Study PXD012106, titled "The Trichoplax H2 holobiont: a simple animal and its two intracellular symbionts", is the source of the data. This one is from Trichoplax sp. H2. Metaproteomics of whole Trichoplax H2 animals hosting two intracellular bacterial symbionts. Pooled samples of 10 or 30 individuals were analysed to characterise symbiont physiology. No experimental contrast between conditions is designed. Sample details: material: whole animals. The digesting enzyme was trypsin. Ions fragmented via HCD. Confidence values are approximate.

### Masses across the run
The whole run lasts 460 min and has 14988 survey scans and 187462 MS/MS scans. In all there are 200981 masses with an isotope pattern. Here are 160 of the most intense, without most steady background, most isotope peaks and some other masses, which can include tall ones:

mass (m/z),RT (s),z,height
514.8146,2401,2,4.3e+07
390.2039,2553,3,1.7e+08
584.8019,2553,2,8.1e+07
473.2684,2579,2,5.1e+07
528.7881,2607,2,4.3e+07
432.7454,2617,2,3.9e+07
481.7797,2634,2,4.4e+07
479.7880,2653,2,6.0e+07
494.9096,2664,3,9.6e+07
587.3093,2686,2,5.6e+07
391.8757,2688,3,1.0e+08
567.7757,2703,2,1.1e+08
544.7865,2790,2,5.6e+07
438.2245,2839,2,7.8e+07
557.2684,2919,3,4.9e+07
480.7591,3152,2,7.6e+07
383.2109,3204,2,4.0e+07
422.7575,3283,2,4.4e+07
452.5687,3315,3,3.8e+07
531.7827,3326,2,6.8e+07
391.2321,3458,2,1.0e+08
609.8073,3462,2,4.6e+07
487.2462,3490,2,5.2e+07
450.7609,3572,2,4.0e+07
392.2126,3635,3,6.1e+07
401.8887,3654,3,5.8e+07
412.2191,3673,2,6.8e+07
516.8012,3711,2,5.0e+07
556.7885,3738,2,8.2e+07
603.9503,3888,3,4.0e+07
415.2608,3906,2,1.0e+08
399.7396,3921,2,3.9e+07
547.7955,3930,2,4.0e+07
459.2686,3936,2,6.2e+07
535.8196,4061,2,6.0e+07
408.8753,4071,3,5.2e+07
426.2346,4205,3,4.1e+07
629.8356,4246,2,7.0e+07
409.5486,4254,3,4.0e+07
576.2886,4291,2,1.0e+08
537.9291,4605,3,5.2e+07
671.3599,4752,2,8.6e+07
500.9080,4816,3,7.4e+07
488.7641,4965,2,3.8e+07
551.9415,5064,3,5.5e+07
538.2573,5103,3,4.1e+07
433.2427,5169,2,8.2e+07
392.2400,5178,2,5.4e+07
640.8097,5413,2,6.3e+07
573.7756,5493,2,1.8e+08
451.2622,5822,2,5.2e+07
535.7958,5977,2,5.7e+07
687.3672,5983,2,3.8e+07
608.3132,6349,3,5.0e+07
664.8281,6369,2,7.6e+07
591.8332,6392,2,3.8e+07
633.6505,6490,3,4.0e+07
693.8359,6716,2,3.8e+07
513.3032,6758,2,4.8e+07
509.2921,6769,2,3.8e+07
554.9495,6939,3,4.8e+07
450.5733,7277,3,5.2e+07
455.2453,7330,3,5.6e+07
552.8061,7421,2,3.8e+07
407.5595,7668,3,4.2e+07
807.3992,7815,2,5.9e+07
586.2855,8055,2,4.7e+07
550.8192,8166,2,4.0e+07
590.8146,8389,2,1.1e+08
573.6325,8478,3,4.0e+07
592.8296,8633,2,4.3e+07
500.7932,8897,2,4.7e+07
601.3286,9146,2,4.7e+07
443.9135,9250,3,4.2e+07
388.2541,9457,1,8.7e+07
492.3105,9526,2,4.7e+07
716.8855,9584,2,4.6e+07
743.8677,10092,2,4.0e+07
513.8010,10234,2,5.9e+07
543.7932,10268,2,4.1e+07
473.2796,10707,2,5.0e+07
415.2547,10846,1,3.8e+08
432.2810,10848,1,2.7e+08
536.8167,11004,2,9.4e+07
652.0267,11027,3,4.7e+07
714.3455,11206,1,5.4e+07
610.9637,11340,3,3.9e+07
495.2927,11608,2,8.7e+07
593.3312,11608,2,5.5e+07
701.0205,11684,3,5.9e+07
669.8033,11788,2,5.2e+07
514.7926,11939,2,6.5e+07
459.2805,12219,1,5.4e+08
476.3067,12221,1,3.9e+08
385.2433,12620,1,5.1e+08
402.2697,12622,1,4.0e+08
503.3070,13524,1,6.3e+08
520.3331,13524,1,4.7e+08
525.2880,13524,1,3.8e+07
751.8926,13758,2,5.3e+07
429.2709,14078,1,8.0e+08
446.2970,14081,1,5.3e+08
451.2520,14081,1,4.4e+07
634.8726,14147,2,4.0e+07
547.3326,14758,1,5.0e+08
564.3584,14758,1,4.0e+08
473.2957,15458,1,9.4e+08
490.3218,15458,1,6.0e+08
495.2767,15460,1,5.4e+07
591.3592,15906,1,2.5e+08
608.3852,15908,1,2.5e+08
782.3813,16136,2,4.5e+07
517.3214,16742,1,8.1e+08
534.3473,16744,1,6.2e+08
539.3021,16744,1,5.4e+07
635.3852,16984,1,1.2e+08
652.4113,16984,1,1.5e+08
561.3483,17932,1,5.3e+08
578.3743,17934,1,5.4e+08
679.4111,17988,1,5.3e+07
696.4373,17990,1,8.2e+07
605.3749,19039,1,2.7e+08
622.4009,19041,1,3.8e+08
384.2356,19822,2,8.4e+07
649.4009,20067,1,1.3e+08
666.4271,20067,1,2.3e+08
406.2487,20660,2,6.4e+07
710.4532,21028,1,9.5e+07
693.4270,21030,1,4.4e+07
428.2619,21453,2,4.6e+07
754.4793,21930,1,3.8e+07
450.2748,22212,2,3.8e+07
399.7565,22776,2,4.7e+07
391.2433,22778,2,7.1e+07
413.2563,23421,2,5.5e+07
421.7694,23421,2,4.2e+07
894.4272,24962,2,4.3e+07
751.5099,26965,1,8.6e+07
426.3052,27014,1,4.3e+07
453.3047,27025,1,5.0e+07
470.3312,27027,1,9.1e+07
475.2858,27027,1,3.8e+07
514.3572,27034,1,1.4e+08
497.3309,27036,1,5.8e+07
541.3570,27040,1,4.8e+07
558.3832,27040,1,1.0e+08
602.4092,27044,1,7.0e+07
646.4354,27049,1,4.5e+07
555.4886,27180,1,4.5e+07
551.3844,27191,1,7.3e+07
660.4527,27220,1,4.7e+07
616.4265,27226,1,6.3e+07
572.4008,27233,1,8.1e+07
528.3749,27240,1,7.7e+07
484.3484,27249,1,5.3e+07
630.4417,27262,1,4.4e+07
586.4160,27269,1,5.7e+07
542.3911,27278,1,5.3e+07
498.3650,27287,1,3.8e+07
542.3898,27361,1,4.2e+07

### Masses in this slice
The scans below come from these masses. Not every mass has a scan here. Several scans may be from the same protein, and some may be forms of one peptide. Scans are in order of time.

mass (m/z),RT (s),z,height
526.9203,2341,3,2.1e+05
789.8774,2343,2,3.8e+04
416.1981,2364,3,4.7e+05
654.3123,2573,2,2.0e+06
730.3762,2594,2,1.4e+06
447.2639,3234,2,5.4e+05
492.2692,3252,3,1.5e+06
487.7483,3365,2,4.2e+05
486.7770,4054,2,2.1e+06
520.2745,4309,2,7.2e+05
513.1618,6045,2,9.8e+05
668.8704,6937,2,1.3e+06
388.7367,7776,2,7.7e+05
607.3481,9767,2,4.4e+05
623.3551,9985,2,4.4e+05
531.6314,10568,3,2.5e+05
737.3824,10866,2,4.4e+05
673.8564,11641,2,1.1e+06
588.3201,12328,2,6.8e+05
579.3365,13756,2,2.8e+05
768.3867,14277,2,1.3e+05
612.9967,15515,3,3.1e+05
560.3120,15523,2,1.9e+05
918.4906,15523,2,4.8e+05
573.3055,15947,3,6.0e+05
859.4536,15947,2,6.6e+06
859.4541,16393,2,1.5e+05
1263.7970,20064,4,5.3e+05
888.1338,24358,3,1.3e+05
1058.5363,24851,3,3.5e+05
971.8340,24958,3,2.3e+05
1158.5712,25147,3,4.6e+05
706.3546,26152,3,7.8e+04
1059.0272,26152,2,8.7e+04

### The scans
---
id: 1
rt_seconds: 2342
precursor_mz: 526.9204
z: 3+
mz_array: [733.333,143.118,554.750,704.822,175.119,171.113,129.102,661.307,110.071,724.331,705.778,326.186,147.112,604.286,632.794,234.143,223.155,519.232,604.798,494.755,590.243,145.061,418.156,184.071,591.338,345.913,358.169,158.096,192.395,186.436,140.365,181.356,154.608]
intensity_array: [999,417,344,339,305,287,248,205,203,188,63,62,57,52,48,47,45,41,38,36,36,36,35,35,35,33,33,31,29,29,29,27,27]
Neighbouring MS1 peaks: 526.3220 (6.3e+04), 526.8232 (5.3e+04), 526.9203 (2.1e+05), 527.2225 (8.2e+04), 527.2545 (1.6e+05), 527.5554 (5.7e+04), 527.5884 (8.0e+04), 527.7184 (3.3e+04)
First choice: IGSGGVASSSESNRDR
Estimated confidence: 99%
From: Splicing factor 3A subunit 2 (TRIADDRAFT_63497, B3RL45, Trichoplax adhaerens)
Fragment matches: a2 at 143.118, int. GS at 145.061, b2 at 171.113, y1 at 175.119, int. SESN at 418.156, y9(2+) at 519.232, y10(2+) at 554.750, y11(2+) at 604.286, y12(2+) at 632.794, y13(2+) at 661.307, y14(2+) at 704.822, y15-H2O(2+) at 724.331, y15(2+) at 733.333

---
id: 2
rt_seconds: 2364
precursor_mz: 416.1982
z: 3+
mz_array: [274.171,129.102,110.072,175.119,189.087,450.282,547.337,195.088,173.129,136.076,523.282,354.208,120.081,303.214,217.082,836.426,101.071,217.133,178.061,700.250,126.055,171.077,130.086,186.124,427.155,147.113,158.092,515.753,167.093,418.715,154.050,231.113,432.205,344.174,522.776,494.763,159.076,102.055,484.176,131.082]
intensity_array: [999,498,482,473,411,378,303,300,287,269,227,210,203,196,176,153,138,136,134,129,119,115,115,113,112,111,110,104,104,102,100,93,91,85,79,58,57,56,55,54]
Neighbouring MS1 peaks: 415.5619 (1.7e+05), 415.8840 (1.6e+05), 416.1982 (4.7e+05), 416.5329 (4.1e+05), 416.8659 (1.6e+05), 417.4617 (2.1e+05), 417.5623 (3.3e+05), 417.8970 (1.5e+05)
First choice: SEGHSSDPFKR
Estimated confidence: 99%
From: Nuclear pore protein (TRIADDRAFT_49781, B3RJ10, Trichoplax adhaerens)
Fragment matches: immonium E at 102.055, immonium H at 110.072, immonium F at 120.081, y1-NH3 at 158.092, int. GH-CO at 167.093, y1 at 175.119, a2 at 189.087, int. GH at 195.088, b2 at 217.082, y3-NH3(2+) at 217.133, y4(2+) at 274.171, y2 at 303.214, y9(3+) at 344.174, y7(2+) at 418.715, int. HSSD at 427.155, y3 at 450.282, y9(2+) at 515.753, y4 at 547.337, b7 at 700.250, y7 at 836.426

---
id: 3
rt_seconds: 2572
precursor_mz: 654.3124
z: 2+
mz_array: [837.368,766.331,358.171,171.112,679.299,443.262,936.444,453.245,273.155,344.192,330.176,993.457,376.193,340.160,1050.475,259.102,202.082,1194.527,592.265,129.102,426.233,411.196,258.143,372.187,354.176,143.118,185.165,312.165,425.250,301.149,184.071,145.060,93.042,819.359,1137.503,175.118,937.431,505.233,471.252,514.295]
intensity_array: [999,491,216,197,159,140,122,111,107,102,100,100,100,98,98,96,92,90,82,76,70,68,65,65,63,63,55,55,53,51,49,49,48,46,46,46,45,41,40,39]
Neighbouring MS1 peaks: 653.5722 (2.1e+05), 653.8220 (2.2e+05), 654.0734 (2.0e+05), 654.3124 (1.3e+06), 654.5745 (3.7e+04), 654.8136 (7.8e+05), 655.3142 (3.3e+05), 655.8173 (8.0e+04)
First choice: IGSGGVASSSESNR
Estimated confidence: 99%
From: Splicing factor 3A subunit 2 (TRIADDRAFT_63497, B3RL45, Trichoplax adhaerens)
Fragment matches: a2 at 143.118, int. GS at 145.060, b2 at 171.112, y1 at 175.118, int. SN-H2O at 184.071, int. SN at 202.082, b3 at 258.143, int. GSGG at 259.102, int. SGGV at 301.149, a5 at 344.192, b5-H2O at 354.176, b5 at 372.187, y3 at 376.193, a6 at 443.262, b6-H2O at 453.245, b6 at 471.252, y4 at 505.233, y5 at 592.265, y6 at 679.299, y7 at 766.331, y8-H2O at 819.359, y8 at 837.368, y9 at 936.444, y10 at 993.457, y11 at 1050.475, y12 at 1137.503, y13 at 1194.527

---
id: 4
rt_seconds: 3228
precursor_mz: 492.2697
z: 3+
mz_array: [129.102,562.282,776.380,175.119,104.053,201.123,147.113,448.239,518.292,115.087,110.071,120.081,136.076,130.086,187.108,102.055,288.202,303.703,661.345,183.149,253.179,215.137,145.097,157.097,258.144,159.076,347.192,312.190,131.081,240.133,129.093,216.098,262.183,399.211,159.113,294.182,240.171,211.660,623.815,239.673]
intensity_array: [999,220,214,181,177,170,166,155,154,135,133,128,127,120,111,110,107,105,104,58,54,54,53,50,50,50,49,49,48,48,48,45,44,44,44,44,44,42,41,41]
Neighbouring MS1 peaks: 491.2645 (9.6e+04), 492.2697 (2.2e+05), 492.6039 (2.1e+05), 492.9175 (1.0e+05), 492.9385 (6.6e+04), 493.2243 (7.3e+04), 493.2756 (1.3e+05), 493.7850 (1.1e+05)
First choice: KKPLTMDVNTAEK
Estimated confidence: 99%
From: Nucleoside diphosphate kinase (TRIADDRAFT_58087, B3S2N2, Trichoplax adhaerens)
Fragment matches: immonium E at 102.055, immonium M at 104.053, b2(2+) at 129.102, y1-NH3 at 130.086, y1 at 147.113, int. LT at 215.137, int. NT at 216.098, b2-NH3 at 240.171, y2-H2O at 258.144, int. PLT-H2O at 294.182, int. PLT at 312.190, y3 at 347.192, b7-NH3(2+) at 399.211, y4 at 448.239, y5 at 562.282, y6 at 661.345, y7 at 776.380

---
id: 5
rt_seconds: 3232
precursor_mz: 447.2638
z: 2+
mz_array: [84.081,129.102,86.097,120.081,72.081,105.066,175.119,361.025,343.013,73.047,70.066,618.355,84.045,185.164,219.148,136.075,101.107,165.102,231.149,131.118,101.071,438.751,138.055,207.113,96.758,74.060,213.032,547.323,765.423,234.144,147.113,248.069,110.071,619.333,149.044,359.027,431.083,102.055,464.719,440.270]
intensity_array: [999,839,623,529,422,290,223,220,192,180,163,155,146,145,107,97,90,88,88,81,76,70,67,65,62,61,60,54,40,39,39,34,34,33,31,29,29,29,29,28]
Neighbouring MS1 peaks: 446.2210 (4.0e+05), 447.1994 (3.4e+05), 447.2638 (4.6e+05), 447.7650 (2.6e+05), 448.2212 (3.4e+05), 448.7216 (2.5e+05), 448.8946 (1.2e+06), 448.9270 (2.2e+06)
First choice: KFASALTR
Estimated confidence: 99%
From: Luciferin 4-monooxygenase (TRIADDRAFT_56202, B3RXG7, Trichoplax adhaerens)
Fragment matches: immonium T at 74.060, immonium K-NH3 at 84.081, immonium L/I at 86.097, a1 at 101.107, immonium F at 120.081, y1 at 175.119, precursor-NH3(2+) at 438.751, y5 at 547.323, b6 at 618.355, y7 at 765.423

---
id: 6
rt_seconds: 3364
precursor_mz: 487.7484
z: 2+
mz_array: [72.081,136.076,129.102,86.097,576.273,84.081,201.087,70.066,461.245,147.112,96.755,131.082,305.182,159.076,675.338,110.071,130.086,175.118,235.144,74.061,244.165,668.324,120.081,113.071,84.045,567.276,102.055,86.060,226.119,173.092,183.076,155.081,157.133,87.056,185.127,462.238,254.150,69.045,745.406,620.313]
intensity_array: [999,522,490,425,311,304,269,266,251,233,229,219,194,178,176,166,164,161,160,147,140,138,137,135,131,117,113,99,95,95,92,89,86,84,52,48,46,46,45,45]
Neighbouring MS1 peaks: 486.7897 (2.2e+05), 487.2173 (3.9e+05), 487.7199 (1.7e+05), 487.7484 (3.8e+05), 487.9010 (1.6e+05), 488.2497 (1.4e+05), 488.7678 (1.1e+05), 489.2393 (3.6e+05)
First choice: EAVVDAASGR
Estimated confidence: 99%
From: Luciferin 4-monooxygenase (TRIADDRAFT_56202, B3RXG7, Trichoplax adhaerens)
Fragment matches: immonium V at 72.081, immonium E-H2O at 84.045, a1 at 102.055, a2 at 173.092, y1 at 175.118, b2-H2O at 183.076, b2 at 201.087, y5 at 461.245, b6-H2O at 567.276, y6 at 576.273, y7 at 675.338

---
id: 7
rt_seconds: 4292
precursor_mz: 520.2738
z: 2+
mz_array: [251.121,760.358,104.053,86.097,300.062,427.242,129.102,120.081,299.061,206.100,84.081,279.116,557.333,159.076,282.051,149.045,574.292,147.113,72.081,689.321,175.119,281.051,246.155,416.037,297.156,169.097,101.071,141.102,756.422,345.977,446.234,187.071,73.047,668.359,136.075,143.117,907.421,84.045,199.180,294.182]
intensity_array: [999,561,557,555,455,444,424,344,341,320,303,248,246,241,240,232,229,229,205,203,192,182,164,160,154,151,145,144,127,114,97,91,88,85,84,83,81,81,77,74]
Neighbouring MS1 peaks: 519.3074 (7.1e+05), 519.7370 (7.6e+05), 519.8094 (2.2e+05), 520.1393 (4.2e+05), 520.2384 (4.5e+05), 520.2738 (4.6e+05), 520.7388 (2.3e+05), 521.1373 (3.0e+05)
First choice: DAPAQPALEK
Estimated confidence: 90%
From: Splicing factor 3A subunit 2 (TRIADDRAFT_63497, B3RL45, Trichoplax adhaerens)
Fragment matches: immonium E-H2O at 84.045, immonium K-NH3 at 84.081, immonium L/I at 86.097, immonium Q at 101.071, y1-H2O at 129.102, y1 at 147.113, a2 at 159.076, b2 at 187.071, int. PAQ at 297.156, y8(2+) at 427.242, y5 at 557.333, y6-NH3 at 668.359, y7 at 756.422
Probably co-isolated: MFADQAEAR, 2+, precursor 519.74. Ions: y1 at 175.119, y2 at 246.155, b2 at 279.116, y4 at 446.234, y5 at 574.292, y6 at 689.321, y7 at 760.358, y8 at 907.421

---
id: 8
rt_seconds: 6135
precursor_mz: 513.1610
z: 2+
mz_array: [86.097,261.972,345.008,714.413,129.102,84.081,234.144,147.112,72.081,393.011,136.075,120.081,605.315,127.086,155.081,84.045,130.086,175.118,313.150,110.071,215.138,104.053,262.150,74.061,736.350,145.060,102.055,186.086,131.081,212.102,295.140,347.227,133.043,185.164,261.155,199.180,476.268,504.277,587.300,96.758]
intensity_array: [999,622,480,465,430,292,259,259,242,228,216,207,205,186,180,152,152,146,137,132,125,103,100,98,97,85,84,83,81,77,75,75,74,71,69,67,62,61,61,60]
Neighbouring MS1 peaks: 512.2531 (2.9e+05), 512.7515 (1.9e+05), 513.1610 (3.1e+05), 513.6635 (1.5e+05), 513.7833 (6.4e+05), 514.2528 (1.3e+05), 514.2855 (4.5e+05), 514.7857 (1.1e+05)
First choice: none found

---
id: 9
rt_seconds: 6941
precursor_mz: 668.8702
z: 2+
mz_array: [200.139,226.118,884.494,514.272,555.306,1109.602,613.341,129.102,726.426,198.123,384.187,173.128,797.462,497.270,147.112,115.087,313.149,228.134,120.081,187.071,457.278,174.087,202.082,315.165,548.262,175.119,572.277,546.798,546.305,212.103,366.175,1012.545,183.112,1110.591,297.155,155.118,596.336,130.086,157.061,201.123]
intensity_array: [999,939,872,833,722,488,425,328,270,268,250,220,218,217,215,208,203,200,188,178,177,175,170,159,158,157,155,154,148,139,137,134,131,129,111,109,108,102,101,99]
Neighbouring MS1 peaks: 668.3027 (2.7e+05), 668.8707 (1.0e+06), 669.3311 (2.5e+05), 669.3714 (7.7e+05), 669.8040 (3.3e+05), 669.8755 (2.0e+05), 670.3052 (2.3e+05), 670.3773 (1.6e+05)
First choice: NIPQSAIVPNQR
Estimated confidence: 99%
From: Splicing factor 3A subunit 2 (TRIADDRAFT_63497, B3RL45, Trichoplax adhaerens)
Fragment matches: y1 at 175.119, int. PQ-CO at 198.123, a2 at 200.139, int. PN at 212.103, int. PQ at 226.118, b2 at 228.134, int. PQS at 313.149, int. PQSA at 384.187, int. PQSAI at 497.270, y4 at 514.272, y10-H2O(2+) at 546.305, y10-NH3(2+) at 546.798, y10(2+) at 555.306, int. PQSAIV at 596.336, y5 at 613.341, y6 at 726.426, y7 at 797.462, y8 at 884.494, y9 at 1012.545, y10 at 1109.602

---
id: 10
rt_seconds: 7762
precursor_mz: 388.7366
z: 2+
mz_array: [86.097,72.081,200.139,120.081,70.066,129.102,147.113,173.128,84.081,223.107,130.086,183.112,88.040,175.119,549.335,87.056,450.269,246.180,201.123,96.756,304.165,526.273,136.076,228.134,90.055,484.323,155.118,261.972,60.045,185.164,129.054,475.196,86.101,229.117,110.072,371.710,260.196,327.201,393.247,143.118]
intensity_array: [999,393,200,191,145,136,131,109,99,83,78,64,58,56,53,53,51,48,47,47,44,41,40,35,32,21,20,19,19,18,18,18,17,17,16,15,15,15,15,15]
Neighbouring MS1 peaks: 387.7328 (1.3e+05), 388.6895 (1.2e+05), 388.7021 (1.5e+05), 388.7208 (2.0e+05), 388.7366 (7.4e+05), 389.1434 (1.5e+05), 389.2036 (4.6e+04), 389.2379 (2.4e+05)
First choice: NLVGFVK
Estimated confidence: 98%
From: Uncharacterized protein (TRIADDRAFT_57909, B3S233, Trichoplax adhaerens)
Fragment matches: immonium V at 72.081, immonium K-NH3 at 84.081, immonium L/I at 86.097, a1 at 87.056, immonium F at 120.081, y1-H2O at 129.102, y1-NH3 at 130.086, y1 at 147.113, a2 at 200.139, b2 at 228.134, y2 at 246.180, int. VGF at 304.165, b3 at 327.201, y3 at 393.247, y4 at 450.269, y5 at 549.335

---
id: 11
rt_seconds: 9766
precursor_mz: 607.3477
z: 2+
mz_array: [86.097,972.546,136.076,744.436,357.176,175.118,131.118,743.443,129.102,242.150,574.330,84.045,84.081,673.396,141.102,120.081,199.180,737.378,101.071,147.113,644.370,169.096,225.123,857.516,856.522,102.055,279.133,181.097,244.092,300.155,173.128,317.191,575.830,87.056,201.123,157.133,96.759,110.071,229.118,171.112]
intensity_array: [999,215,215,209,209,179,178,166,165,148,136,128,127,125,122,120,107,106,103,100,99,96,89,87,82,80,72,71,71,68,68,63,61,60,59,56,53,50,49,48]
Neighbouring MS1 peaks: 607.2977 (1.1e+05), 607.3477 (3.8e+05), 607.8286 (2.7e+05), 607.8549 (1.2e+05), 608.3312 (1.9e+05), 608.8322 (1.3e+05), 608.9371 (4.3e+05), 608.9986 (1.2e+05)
First choice: LQDLAVSIAQR
Estimated confidence: 99%
From: Nuclear pore protein (TRIADDRAFT_49781, B3RJ10, Trichoplax adhaerens)
Fragment matches: immonium Q-NH3 at 84.045, immonium L/I at 86.097, immonium Q at 101.071, int. AV at 171.112, int. SI-CO at 173.128, y1 at 175.118, int. SI at 201.123, b2-NH3 at 225.123, int. DL at 229.118, b2 at 242.150, int. QD at 244.092, int. DLA at 300.155, b3 at 357.176, y5 at 574.330, y6 at 673.396, y7 at 744.436, y8 at 857.516, y9 at 972.546
Probably co-isolated: M(ox)PNIVLVDAAR, 2+, precursor 607.83. Ions: y3 at 317.191, y6 at 644.370, y7 at 743.443, y8 at 856.522

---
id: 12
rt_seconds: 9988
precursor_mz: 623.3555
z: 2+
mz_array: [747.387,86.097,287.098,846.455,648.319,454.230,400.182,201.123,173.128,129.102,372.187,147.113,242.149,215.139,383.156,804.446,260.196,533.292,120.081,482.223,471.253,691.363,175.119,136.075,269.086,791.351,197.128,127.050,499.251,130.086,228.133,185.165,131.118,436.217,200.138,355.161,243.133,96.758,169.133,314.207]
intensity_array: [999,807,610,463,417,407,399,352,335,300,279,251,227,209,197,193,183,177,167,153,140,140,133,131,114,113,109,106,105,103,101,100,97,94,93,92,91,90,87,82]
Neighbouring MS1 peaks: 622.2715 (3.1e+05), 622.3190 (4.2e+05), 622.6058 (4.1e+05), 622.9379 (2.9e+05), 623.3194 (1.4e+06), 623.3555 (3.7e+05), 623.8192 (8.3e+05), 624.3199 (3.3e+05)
First choice: SLLQISETVQK
Estimated confidence: 99%
From: Nuclear pore protein (TRIADDRAFT_49781, B3RJ10, Trichoplax adhaerens)
Fragment matches: immonium L/I at 86.097, y1-H2O at 129.102, y1-NH3 at 130.086, y1 at 147.113, a2 at 173.128, b2 at 201.123, b3 at 314.207, y6 at 691.363, y7 at 804.446

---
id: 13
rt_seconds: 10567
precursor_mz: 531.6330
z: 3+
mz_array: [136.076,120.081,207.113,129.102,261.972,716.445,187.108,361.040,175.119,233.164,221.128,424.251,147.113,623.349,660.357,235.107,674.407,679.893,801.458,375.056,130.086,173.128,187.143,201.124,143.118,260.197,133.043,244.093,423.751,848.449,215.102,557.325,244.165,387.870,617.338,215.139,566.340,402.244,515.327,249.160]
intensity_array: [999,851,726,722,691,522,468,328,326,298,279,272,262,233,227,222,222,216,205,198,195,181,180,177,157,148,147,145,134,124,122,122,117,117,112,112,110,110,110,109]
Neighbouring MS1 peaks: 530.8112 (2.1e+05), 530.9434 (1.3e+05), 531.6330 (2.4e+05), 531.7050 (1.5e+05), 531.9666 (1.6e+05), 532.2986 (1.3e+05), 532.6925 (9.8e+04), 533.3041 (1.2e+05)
First choice: AYIDQSAKPAIIFR
Estimated confidence: 90%
From: Fibronectin type-III domain-containing protein (TRIADDRAFT_16582, B3RXZ8, Trichoplax adhaerens)
Fragment matches: immonium F at 120.081, immonium Y at 136.076, y1 at 175.119, a2 at 207.113, b2 at 235.107, y10-NH3(2+) at 557.325, y11(2+) at 623.349, y12(2+) at 679.893, y6 at 716.445

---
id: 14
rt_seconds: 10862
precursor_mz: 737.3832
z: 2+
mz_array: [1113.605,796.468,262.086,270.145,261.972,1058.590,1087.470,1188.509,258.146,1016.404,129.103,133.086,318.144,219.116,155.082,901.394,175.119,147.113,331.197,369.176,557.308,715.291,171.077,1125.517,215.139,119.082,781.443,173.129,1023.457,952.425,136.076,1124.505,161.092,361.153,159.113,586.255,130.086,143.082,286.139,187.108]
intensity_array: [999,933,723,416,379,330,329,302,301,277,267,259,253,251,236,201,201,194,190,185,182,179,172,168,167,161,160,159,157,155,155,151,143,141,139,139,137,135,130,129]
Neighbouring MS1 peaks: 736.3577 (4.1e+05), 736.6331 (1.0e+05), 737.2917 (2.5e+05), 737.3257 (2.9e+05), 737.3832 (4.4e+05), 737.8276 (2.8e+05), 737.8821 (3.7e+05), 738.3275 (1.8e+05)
First choice: TC(cam)VPGYPGAPVSIR
Estimated confidence: 90%
From: Fibronectin type-III domain-containing protein (TRIADDRAFT_16582, B3RXZ8, Trichoplax adhaerens)
Fragment matches: immonium Y at 136.076, y1 at 175.119, b2 at 262.086, int. PGY at 318.144, b3 at 361.153, y11(2+) at 557.308, y8 at 796.468, y11 at 1113.605

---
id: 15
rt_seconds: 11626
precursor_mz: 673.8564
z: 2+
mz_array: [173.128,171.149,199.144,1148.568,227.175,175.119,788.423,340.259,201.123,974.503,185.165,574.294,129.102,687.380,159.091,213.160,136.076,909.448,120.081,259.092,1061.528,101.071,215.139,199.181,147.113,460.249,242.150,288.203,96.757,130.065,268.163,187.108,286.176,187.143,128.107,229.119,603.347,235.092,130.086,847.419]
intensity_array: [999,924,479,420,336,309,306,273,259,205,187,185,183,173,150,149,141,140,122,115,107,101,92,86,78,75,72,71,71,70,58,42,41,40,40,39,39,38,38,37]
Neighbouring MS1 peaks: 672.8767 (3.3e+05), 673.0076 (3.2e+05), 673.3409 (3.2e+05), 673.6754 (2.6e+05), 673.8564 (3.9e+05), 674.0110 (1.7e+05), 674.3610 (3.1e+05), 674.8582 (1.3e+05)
First choice: LATSTHYIGDIR
Estimated confidence: 30%
Alternatives: LATSTHYIGDLR [30%]; IATSTHYIGDIR [30%]
The sequence fits with Ile and with Leu.
From: FAD-dependent oxidoreductase domain-containing protein 2 (TRIADDRAFT_31100, B3S8F4, Trichoplax adhaerens)
Fragment matches, taking the likeliest candidate: immonium Y at 136.076, y1 at 175.119, b3-H2O at 268.163, b3 at 286.176, y2 at 288.203, y4 at 460.249, y8 at 974.503, y9 at 1061.528

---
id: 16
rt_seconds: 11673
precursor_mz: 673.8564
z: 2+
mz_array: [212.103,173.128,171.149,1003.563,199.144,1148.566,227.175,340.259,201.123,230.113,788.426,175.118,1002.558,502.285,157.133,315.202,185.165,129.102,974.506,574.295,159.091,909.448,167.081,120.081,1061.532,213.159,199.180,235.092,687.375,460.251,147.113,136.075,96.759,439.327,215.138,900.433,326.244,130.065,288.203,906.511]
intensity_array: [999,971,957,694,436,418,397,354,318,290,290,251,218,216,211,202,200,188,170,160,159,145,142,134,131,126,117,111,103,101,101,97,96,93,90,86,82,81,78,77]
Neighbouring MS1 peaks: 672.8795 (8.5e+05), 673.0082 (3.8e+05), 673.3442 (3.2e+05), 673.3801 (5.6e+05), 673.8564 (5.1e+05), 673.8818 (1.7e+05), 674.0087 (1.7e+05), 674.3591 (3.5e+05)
First choice: LATSTHYIGDIR
Estimated confidence: 30%
Alternatives: LATSTHYIGDLR [30%]; IATSTHYIGDIR [30%]
The sequence fits with Ile and with Leu.
From: FAD-dependent oxidoreductase domain-containing protein 2 (TRIADDRAFT_31100, B3S8F4, Trichoplax adhaerens)
Fragment matches, taking the likeliest candidate: immonium Y at 136.075, a2 at 157.133, y1 at 175.118, y2 at 288.203, y4 at 460.251, y8 at 974.506, y9 at 1061.532

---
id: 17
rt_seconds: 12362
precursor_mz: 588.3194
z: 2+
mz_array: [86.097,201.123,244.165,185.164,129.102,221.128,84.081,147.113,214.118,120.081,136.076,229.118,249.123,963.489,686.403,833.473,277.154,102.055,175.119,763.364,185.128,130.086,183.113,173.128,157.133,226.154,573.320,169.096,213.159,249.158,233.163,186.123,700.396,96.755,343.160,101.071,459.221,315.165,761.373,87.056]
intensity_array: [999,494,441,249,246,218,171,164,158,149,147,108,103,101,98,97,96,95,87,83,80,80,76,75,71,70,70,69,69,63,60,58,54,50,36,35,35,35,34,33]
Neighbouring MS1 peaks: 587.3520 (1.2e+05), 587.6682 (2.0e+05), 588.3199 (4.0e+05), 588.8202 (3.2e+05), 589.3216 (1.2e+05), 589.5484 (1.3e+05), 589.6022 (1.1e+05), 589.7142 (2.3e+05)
First choice: GGVEFIESIPK
Estimated confidence: 99%
From: Luciferin 4-monooxygenase (TRIADDRAFT_56202, B3RXG7, Trichoplax adhaerens)
Fragment matches: immonium K-NH3 at 84.081, immonium L/I at 86.097, a2 at 87.056, immonium E at 102.055, immonium F at 120.081, y1-H2O at 129.102, y1-NH3 at 130.086, y1 at 147.113, int. SI-CO at 173.128, int. SI-H2O at 183.113, a3 at 186.123, int. SI at 201.123, b3 at 214.118, y2-H2O at 226.154, int. VE at 229.118, y2 at 244.165, a4 at 315.165, b4 at 343.160, y5 at 573.320, y6 at 686.403, y7 at 833.473

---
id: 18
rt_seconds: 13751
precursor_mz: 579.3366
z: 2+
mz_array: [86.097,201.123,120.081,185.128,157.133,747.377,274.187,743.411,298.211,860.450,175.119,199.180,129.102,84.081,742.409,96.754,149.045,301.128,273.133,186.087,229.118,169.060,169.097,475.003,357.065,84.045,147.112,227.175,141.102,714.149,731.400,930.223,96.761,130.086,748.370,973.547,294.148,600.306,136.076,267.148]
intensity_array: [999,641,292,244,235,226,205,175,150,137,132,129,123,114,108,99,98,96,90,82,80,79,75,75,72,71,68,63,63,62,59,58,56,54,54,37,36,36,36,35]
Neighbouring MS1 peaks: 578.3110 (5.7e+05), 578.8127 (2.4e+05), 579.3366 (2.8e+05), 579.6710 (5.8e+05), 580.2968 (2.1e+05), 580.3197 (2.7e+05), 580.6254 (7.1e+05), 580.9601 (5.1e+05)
First choice: ALILFNPDVR
Estimated confidence: 50%
Alternatives: AIILFNPDVR [50%]
The sequence fits with Ile and with Leu.
From: Uncharacterized protein (TRIADDRAFT_21656, B3RN76, Trichoplax adhaerens)
Fragment matches, taking the likeliest candidate: immonium L/I at 86.097, immonium F at 120.081, a2 at 157.133, y1 at 175.119, b2 at 185.128, int. LI-CO at 199.180, int. LI at 227.175, y2 at 274.187, b3 at 298.211, y5 at 600.306, y6 at 747.377, y7 at 860.450, y8 at 973.547

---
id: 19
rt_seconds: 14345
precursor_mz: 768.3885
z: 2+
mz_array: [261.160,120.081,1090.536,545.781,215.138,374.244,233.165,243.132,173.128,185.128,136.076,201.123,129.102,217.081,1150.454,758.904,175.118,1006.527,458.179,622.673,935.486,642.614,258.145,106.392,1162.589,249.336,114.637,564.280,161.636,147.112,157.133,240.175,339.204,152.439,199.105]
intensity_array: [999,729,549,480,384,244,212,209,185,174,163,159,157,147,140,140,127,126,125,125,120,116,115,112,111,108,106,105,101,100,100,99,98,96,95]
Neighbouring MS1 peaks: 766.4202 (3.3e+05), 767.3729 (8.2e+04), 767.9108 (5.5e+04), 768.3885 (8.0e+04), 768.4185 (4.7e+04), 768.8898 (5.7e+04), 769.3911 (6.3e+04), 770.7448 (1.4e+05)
First choice: no reliable match

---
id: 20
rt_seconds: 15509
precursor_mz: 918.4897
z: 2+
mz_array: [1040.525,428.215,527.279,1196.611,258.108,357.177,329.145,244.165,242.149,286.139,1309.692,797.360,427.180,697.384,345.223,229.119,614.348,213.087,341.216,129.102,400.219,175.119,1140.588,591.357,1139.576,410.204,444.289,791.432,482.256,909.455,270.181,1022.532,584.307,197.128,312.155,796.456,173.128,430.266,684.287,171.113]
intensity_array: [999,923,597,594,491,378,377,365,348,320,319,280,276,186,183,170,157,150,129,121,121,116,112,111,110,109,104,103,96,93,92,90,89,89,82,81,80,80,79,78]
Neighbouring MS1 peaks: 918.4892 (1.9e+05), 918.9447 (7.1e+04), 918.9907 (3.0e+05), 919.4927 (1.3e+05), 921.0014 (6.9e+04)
First choice: VADAAVIGVPDVDAGELPK
Estimated confidence: 99%
From: Luciferin 4-monooxygenase (TRIADDRAFT_56202, B3RXG7, Trichoplax adhaerens)
Fragment matches: y1-H2O at 129.102, b2 at 171.113, int. VP at 197.128, int. PD at 213.087, int. AAV at 242.149, y2 at 244.165, int. ADA at 258.108, int. VIG at 270.181, b3 at 286.139, int. VPD at 312.155, int. ADAA at 329.145, int. AVIG at 341.216, b4 at 357.177, a5 at 400.219, b5-H2O at 410.204, int. PDVD at 427.180, b5 at 428.215, b6 at 527.279, y6 at 614.348, b8 at 697.384, b9 at 796.456, y10 at 1040.525, y11 at 1139.576, y11+i at 1140.588, y12 at 1196.611, y13 at 1309.692

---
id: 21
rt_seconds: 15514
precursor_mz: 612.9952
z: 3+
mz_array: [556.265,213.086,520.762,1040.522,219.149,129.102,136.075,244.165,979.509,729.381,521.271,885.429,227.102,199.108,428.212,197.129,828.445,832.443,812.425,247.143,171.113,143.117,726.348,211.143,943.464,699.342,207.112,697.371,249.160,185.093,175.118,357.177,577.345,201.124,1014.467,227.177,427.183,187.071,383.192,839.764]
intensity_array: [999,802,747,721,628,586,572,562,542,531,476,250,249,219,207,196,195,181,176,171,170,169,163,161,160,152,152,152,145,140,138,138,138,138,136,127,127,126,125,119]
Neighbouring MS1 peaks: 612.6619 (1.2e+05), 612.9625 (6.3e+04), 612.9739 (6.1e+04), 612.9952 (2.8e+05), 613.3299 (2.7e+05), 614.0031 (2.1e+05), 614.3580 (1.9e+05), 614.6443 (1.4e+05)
First choice: VADAAVIGVPDVDAGELPK via the M+1 peak
Estimated confidence: 90%
From: Luciferin 4-monooxygenase (TRIADDRAFT_56202, B3RXG7, Trichoplax adhaerens)
Fragment matches: y1-H2O at 129.102, a2 at 143.117, b2 at 171.113, y2 at 244.165, b4 at 357.177, int. PDVD at 427.183, b5 at 428.212, y10(2+) at 520.762, y7 at 729.381, y8 at 828.445, y9 at 943.464, y10 at 1040.522

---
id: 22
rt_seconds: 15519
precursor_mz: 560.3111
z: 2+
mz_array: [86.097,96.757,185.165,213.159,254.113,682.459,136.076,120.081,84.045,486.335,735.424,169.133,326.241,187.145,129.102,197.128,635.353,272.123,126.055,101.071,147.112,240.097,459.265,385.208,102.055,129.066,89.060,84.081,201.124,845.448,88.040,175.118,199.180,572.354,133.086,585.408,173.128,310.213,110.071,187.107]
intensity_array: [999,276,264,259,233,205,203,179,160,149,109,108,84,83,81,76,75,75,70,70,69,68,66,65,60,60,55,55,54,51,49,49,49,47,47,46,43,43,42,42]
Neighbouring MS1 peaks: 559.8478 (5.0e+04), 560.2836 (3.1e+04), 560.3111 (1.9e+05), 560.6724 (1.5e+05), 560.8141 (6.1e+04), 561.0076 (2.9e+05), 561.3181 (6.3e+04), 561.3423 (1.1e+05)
First choice: (ac)-TQLYLGNLR
Estimated confidence: 99%
From: Uncharacterized protein (TRIADDRAFT_54023, B3RQW6, Trichoplax adhaerens)
Fragment matches: immonium Q-NH3 at 84.045, immonium L/I at 86.097, immonium Q at 101.071, immonium Y at 136.076, y1 at 175.118, b2-H2O at 254.113, b2 at 272.123, b3 at 385.208, y4 at 459.265, y5 at 572.354, y6 at 735.424

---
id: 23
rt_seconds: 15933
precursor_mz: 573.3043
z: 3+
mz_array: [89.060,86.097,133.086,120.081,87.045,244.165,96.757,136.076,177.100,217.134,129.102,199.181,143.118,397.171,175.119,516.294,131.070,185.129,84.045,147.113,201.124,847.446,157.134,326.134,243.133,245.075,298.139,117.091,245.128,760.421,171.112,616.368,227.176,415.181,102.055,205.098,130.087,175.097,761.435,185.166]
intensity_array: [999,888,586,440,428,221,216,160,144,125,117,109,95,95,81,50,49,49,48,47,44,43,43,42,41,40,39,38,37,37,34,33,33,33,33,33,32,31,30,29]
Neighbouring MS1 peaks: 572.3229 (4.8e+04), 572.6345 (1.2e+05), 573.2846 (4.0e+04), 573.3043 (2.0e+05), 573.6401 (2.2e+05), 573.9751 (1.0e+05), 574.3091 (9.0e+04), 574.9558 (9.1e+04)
First choice: EDVAVLPFSSGTTGLPK
Estimated confidence: 90%
From: Luciferin 4-monooxygenase (TRIADDRAFT_56202, B3RXG7, Trichoplax adhaerens)
Fragment matches: immonium E-H2O at 84.045, immonium L/I at 86.097, a1 at 102.055, immonium F at 120.081, y1-H2O at 129.102, y1-NH3 at 130.087, y1 at 147.113, y2 at 244.165, b2 at 245.075, b3-H2O at 326.134, b4-H2O at 397.171, b4 at 415.181, y6 at 616.368, y8 at 760.421, y9 at 847.446

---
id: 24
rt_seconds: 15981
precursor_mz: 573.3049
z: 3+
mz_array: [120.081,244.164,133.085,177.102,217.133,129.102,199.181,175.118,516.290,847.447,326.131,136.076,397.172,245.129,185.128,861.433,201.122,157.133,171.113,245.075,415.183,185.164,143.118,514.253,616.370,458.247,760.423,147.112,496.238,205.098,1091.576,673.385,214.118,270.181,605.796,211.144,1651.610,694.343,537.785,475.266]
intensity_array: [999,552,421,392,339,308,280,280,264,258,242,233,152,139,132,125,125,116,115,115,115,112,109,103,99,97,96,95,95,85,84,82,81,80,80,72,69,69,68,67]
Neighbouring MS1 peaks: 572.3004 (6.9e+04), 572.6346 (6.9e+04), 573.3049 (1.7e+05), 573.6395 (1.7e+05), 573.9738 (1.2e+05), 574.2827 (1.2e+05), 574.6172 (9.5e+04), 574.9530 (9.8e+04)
The same precursor as scan 23. Shared peaks include scan 23's b2, b4, y1, y2, y6, y8 and y9.
First choice: EDVAVLPFSSGTTGLPK
Estimated confidence: 99%
From: Luciferin 4-monooxygenase (TRIADDRAFT_56202, B3RXG7, Trichoplax adhaerens)
Fragment matches: immonium F at 120.081, y1-H2O at 129.102, int. VA-CO at 143.118, y1 at 147.112, int. VA at 171.113, int. LP at 211.144, int. PF-CO at 217.133, y2 at 244.164, b2 at 245.075, int. PF at 245.129, int. VAV at 270.181, b3-H2O at 326.131, b4-H2O at 397.172, b4 at 415.183, b5-H2O at 496.238, b5 at 514.253, y11-NH3(2+) at 537.785, y6 at 616.370, y7 at 673.385, y8 at 760.423, y9 at 847.447, y11 at 1091.576

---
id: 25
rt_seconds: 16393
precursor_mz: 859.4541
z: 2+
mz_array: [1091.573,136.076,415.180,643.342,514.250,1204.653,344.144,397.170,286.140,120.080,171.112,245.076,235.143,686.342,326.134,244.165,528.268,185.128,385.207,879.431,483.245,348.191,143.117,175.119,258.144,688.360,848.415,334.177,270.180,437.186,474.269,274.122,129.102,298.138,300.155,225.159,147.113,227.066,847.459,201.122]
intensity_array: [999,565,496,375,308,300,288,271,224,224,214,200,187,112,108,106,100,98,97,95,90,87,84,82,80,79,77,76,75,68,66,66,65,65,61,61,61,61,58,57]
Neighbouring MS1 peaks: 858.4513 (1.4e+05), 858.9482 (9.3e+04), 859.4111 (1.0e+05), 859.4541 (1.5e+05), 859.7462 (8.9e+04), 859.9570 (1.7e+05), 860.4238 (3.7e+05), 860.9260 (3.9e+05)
The same neutral mass as scan 24, at another charge, but 7 min later. Shared peaks include scan 24's b2, b4, b5, y1, y2, y9 and y11.
First choice: EDVAVLPFSSGTTGLPK
Estimated confidence: 99%
From: Luciferin 4-monooxygenase (TRIADDRAFT_56202, B3RXG7, Trichoplax adhaerens)
Fragment matches: immonium F at 120.080, y1-H2O at 129.102, int. VA-CO at 143.117, y1 at 147.113, int. VA at 171.112, b2-H2O at 227.066, y2 at 244.165, b2 at 245.076, int. VAV at 270.180, int. DVA at 286.140, b3-H2O at 326.134, b3 at 344.144, int. DVAV at 385.207, b4-H2O at 397.170, b4 at 415.180, b5 at 514.250, y9 at 847.459, y11 at 1091.573, y12 at 1204.653

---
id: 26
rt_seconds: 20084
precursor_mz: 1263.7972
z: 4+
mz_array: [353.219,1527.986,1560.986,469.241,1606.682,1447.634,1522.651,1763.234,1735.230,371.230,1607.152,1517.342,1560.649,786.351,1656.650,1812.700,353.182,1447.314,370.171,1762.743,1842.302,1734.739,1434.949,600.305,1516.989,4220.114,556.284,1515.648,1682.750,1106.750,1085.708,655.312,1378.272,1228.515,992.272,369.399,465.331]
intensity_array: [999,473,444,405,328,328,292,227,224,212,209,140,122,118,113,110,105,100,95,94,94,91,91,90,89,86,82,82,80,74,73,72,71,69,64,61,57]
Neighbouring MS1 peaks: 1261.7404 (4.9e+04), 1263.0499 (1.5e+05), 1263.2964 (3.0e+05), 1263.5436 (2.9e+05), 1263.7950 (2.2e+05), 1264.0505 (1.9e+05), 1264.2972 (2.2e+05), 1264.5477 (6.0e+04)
First choice: no confident match

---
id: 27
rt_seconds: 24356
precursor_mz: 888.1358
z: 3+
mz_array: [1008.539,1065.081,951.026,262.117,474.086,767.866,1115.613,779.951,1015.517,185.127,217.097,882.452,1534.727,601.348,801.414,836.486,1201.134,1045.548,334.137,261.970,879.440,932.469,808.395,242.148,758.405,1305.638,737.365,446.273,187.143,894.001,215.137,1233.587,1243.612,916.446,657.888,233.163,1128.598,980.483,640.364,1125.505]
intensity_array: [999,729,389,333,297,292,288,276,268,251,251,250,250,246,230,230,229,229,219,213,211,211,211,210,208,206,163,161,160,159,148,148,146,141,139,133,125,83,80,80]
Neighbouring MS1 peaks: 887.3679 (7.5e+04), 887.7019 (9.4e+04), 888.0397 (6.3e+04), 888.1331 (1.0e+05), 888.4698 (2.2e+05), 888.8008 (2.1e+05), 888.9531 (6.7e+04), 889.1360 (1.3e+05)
First choice: unassigned

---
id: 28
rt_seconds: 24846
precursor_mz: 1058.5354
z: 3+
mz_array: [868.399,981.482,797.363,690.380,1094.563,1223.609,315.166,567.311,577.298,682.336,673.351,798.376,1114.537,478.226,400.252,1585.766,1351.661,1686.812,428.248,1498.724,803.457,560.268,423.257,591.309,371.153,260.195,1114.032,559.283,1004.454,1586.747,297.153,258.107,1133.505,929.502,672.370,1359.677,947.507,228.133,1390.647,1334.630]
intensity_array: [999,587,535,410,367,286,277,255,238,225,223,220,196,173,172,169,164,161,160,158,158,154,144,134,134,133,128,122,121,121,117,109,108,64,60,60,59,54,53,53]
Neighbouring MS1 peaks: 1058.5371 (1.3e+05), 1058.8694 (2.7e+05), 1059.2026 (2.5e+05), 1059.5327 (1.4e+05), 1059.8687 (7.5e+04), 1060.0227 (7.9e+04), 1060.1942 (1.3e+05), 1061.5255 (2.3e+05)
First choice: ISNIYVLGSPTGDGITSFQELLADDGSYLK
Estimated confidence: 99%
From: Luciferin 4-monooxygenase (TRIADDRAFT_56202, B3RXG7, Trichoplax adhaerens)
Fragment matches: int. NI at 228.133, int. QE at 258.107, y2 at 260.195, b3-H2O at 297.153, b3 at 315.166, int. PTGD at 371.153, a4 at 400.252, y3 at 423.257, b4 at 428.248, int. SNIY at 478.226, y5 at 567.311, b5 at 591.309, b6-H2O at 672.370, b6-NH3 at 673.351, y6 at 682.336, b6 at 690.380, y7 at 797.363, b7 at 803.457, y8 at 868.399, b9-H2O at 929.502, b9 at 947.507, y9 at 981.482, y10 at 1094.563, y21(2+) at 1114.032, y21(2+)+i at 1114.537, y11 at 1223.609, y12-NH3 at 1334.630, y12 at 1351.661, y13 at 1498.724, y14 at 1585.766, y15 at 1686.812

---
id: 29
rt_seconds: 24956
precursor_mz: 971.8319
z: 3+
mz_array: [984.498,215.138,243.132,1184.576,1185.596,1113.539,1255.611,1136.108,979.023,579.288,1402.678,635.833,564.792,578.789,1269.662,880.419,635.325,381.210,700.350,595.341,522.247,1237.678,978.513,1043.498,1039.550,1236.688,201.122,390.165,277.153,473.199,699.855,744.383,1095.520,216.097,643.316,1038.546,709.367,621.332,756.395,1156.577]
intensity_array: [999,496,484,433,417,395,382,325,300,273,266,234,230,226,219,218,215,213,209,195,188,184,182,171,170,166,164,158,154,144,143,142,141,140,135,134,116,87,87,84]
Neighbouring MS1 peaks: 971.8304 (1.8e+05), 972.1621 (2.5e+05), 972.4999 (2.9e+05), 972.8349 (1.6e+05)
First choice: IEPPDKQWQYLLFAAEPYETISFK
Estimated confidence: 90%
From: Splicing factor 3A subunit 2 (TRIADDRAFT_63497, B3RL45, Trichoplax adhaerens)
Fragment matches: int. IS at 201.122, a2 at 215.138, b2 at 243.132, y2-NH3 at 277.153, y3 at 381.210, int. EPY at 390.165, y5 at 595.341, b10(2+) at 643.316, b11(2+) at 699.855, b12(2+) at 756.395, y8 at 984.498, y9-H2O at 1095.520, y9 at 1113.539, y10 at 1184.576, y11 at 1255.611, y12 at 1402.678

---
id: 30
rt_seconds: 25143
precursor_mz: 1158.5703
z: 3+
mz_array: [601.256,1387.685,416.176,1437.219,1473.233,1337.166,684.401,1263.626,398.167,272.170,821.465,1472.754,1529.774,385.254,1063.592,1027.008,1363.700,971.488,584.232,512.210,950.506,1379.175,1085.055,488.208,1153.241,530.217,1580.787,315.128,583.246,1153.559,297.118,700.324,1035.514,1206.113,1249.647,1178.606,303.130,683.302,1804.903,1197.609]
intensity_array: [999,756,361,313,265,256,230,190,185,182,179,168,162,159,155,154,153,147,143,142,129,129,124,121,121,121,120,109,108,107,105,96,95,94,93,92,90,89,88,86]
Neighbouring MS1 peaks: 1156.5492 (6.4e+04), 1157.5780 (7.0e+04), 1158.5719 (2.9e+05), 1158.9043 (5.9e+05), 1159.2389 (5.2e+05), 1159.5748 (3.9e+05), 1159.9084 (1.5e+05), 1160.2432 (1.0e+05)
First choice: (ac)-ASNTNAVTFDELVQHAEQLNADIEHGLELPR
Estimated confidence: 99%
From: Nuclear pore protein (TRIADDRAFT_49781, B3RJ10, Trichoplax adhaerens)
Fragment matches: y2 at 272.170, b3-H2O at 297.118, int. SNT at 303.130, b3 at 315.128, y3 at 385.254, b4-H2O at 398.167, b4 at 416.176, b5-H2O at 512.210, b5 at 530.217, b6-H2O at 583.246, b6-NH3 at 584.232, b6 at 601.256, b7-NH3 at 683.302, y6 at 684.401, b7 at 700.324, y7 at 821.465, y8 at 950.506, y17(2+) at 971.488, y18-NH3(2+) at 1027.008, y18(2+) at 1035.514, y9 at 1063.592, y19(2+) at 1085.055, y10 at 1178.606, y21-NH3(2+) at 1197.609, y21(2+) at 1206.113, y11 at 1249.647, y22(2+) at 1263.626, y23(2+) at 1337.166, y12 at 1363.700, y24-NH3(2+) at 1379.175, y24(2+) at 1387.685, y25(2+) at 1437.219, y16 at 1804.903

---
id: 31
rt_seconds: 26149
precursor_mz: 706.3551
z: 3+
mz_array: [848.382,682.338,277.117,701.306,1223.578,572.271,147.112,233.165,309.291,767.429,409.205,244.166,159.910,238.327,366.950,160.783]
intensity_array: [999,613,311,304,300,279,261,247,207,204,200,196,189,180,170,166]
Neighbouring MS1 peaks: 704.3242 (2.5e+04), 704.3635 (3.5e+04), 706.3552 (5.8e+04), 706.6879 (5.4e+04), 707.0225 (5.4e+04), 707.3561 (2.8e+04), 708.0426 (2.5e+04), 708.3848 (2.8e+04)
First choice: LPEDLNLVDFIFEYFDK
Estimated confidence: 90%
From: Luciferin 4-monooxygenase (TRIADDRAFT_56202, B3RXG7, Trichoplax adhaerens)
Fragment matches: y1 at 147.112, int. FE at 277.117, y3 at 409.205, y4 at 572.271, b6 at 682.338, y5 at 701.306, y6 at 848.382

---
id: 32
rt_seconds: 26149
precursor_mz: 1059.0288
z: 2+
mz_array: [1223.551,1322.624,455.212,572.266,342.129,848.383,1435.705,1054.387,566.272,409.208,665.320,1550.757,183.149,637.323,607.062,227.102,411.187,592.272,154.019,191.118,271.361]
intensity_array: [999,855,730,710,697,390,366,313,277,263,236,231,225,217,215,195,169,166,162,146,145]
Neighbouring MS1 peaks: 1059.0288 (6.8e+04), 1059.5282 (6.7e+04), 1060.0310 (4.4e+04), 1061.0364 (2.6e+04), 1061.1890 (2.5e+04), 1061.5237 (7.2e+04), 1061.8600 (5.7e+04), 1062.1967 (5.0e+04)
Same neutral mass as scan 31, in a different charge state and at about the same time. Shared peaks include that scan's y3, y4 and y6.
First choice: LPEDLNLVDFIFEYFDK
Estimated confidence: 90%
From: Luciferin 4-monooxygenase (TRIADDRAFT_56202, B3RXG7, Trichoplax adhaerens)
Fragment matches: a2 at 183.149, int. PE at 227.102, int. PED at 342.129, y3 at 409.208, b4 at 455.212, y4 at 572.266, b6-NH3 at 665.320, y6 at 848.383, y9 at 1223.551, y10 at 1322.624, y11 at 1435.705

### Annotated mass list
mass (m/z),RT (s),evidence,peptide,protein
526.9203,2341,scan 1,IGSGGVASSSESNRDR,Splicing factor 3A subunit 2 (B3RL45)
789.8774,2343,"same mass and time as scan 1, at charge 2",IGSGGVASSSESNRDR,Splicing factor 3A subunit 2 (B3RL45)
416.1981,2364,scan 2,SEGHSSDPFKR,Nuclear pore protein (B3RJ10)
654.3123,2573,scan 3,IGSGGVASSSESNR,Splicing factor 3A subunit 2 (B3RL45)
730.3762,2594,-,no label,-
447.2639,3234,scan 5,KFASALTR,Luciferin 4-monooxygenase (B3RXG7)
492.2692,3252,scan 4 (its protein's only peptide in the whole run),KKPLTMDVNTAEK,Nucleoside diphosphate kinase (B3S2N2) (rests on one peptide)
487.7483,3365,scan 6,EAVVDAASGR,Luciferin 4-monooxygenase (B3RXG7)
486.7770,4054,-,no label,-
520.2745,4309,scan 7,DAPAQPALEK,Splicing factor 3A subunit 2 (B3RL45)
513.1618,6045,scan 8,no label,-
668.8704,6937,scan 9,NIPQSAIVPNQR,Splicing factor 3A subunit 2 (B3RL45)
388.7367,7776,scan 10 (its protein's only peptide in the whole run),NLVGFVK,Uncharacterized protein (B3S233) (rests on one peptide)
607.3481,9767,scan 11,LQDLAVSIAQR,Nuclear pore protein (B3RJ10)
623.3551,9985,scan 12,SLLQISETVQK,Nuclear pore protein (B3RJ10)
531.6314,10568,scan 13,AYIDQSAKPAIIFR,Fibronectin type-III domain-containing protein (B3RXZ8)
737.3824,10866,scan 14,TC(cam)VPGYPGAPVSIR,Fibronectin type-III domain-containing protein (B3RXZ8)
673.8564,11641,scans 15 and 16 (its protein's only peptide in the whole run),LATSTHYIGDIR (I or L uncertain),FAD-dependent oxidoreductase domain-containing protein 2 (B3S8F4) (rests on one peptide)
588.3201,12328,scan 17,GGVEFIESIPK,Luciferin 4-monooxygenase (B3RXG7)
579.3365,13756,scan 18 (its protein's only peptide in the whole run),ALILFNPDVR (I or L uncertain),Uncharacterized protein (B3RN76) (rests on one peptide)
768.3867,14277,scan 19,no label,-
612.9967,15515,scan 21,VADAAVIGVPDVDAGELPK via the M+1 peak,Luciferin 4-monooxygenase (B3RXG7)
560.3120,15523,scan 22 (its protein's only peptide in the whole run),(ac)-TQLYLGNLR,Uncharacterized protein (B3RQW6) (rests on one peptide)
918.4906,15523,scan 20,VADAAVIGVPDVDAGELPK,Luciferin 4-monooxygenase (B3RXG7)
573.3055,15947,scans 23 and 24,EDVAVLPFSSGTTGLPK,Luciferin 4-monooxygenase (B3RXG7)
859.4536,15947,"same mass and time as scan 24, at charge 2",EDVAVLPFSSGTTGLPK,Luciferin 4-monooxygenase (B3RXG7)
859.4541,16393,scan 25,EDVAVLPFSSGTTGLPK,Luciferin 4-monooxygenase (B3RXG7)
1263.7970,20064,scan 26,no label,-
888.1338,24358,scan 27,no label,-
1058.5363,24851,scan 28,ISNIYVLGSPTGDGITSFQELLADDGSYLK,Luciferin 4-monooxygenase (B3RXG7)
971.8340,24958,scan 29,IEPPDKQWQYLLFAAEPYETISFK,Splicing factor 3A subunit 2 (B3RL45)
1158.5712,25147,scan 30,(ac)-ASNTNAVTFDELVQHAEQLNADIEHGLELPR,Nuclear pore protein (B3RJ10)
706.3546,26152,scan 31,LPEDLNLVDFIFEYFDK,Luciferin 4-monooxygenase (B3RXG7)
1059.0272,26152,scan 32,LPEDLNLVDFIFEYFDK,Luciferin 4-monooxygenase (B3RXG7)

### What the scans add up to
- Scans 1, 3, 7, 9 and 29: 5 peptides of Splicing factor 3A subunit 2 (TRIADDRAFT_63497, B3RL45, Trichoplax adhaerens). These scans cover residues 11-26, 92-101, 159-182 and 223-234 of its 293 residues.
- Scans 2, 11, 12 and 30: 4 peptides of Nuclear pore protein (TRIADDRAFT_49781, B3RJ10, Trichoplax adhaerens). These scans cover residues 2-32, 36-46, 379-389 and 667-677 of its 828 residues.
- Scans 5, 6, 17, 20, 21, 23, 24, 25, 28, 31 and 32: 7 peptides of Luciferin 4-monooxygenase (TRIADDRAFT_56202, B3RXG7, Trichoplax adhaerens). These scans cover residues 11-27, 32-41, 54-61, 137-166, 174-190, 447-465 and 496-506 of its 531 residues.
- Scans 13 and 14: 2 peptides of Fibronectin type-III domain-containing protein (TRIADDRAFT_16582, B3RXZ8, Trichoplax adhaerens). These scans cover residues 34-47 and 127-140 of its 160 residues.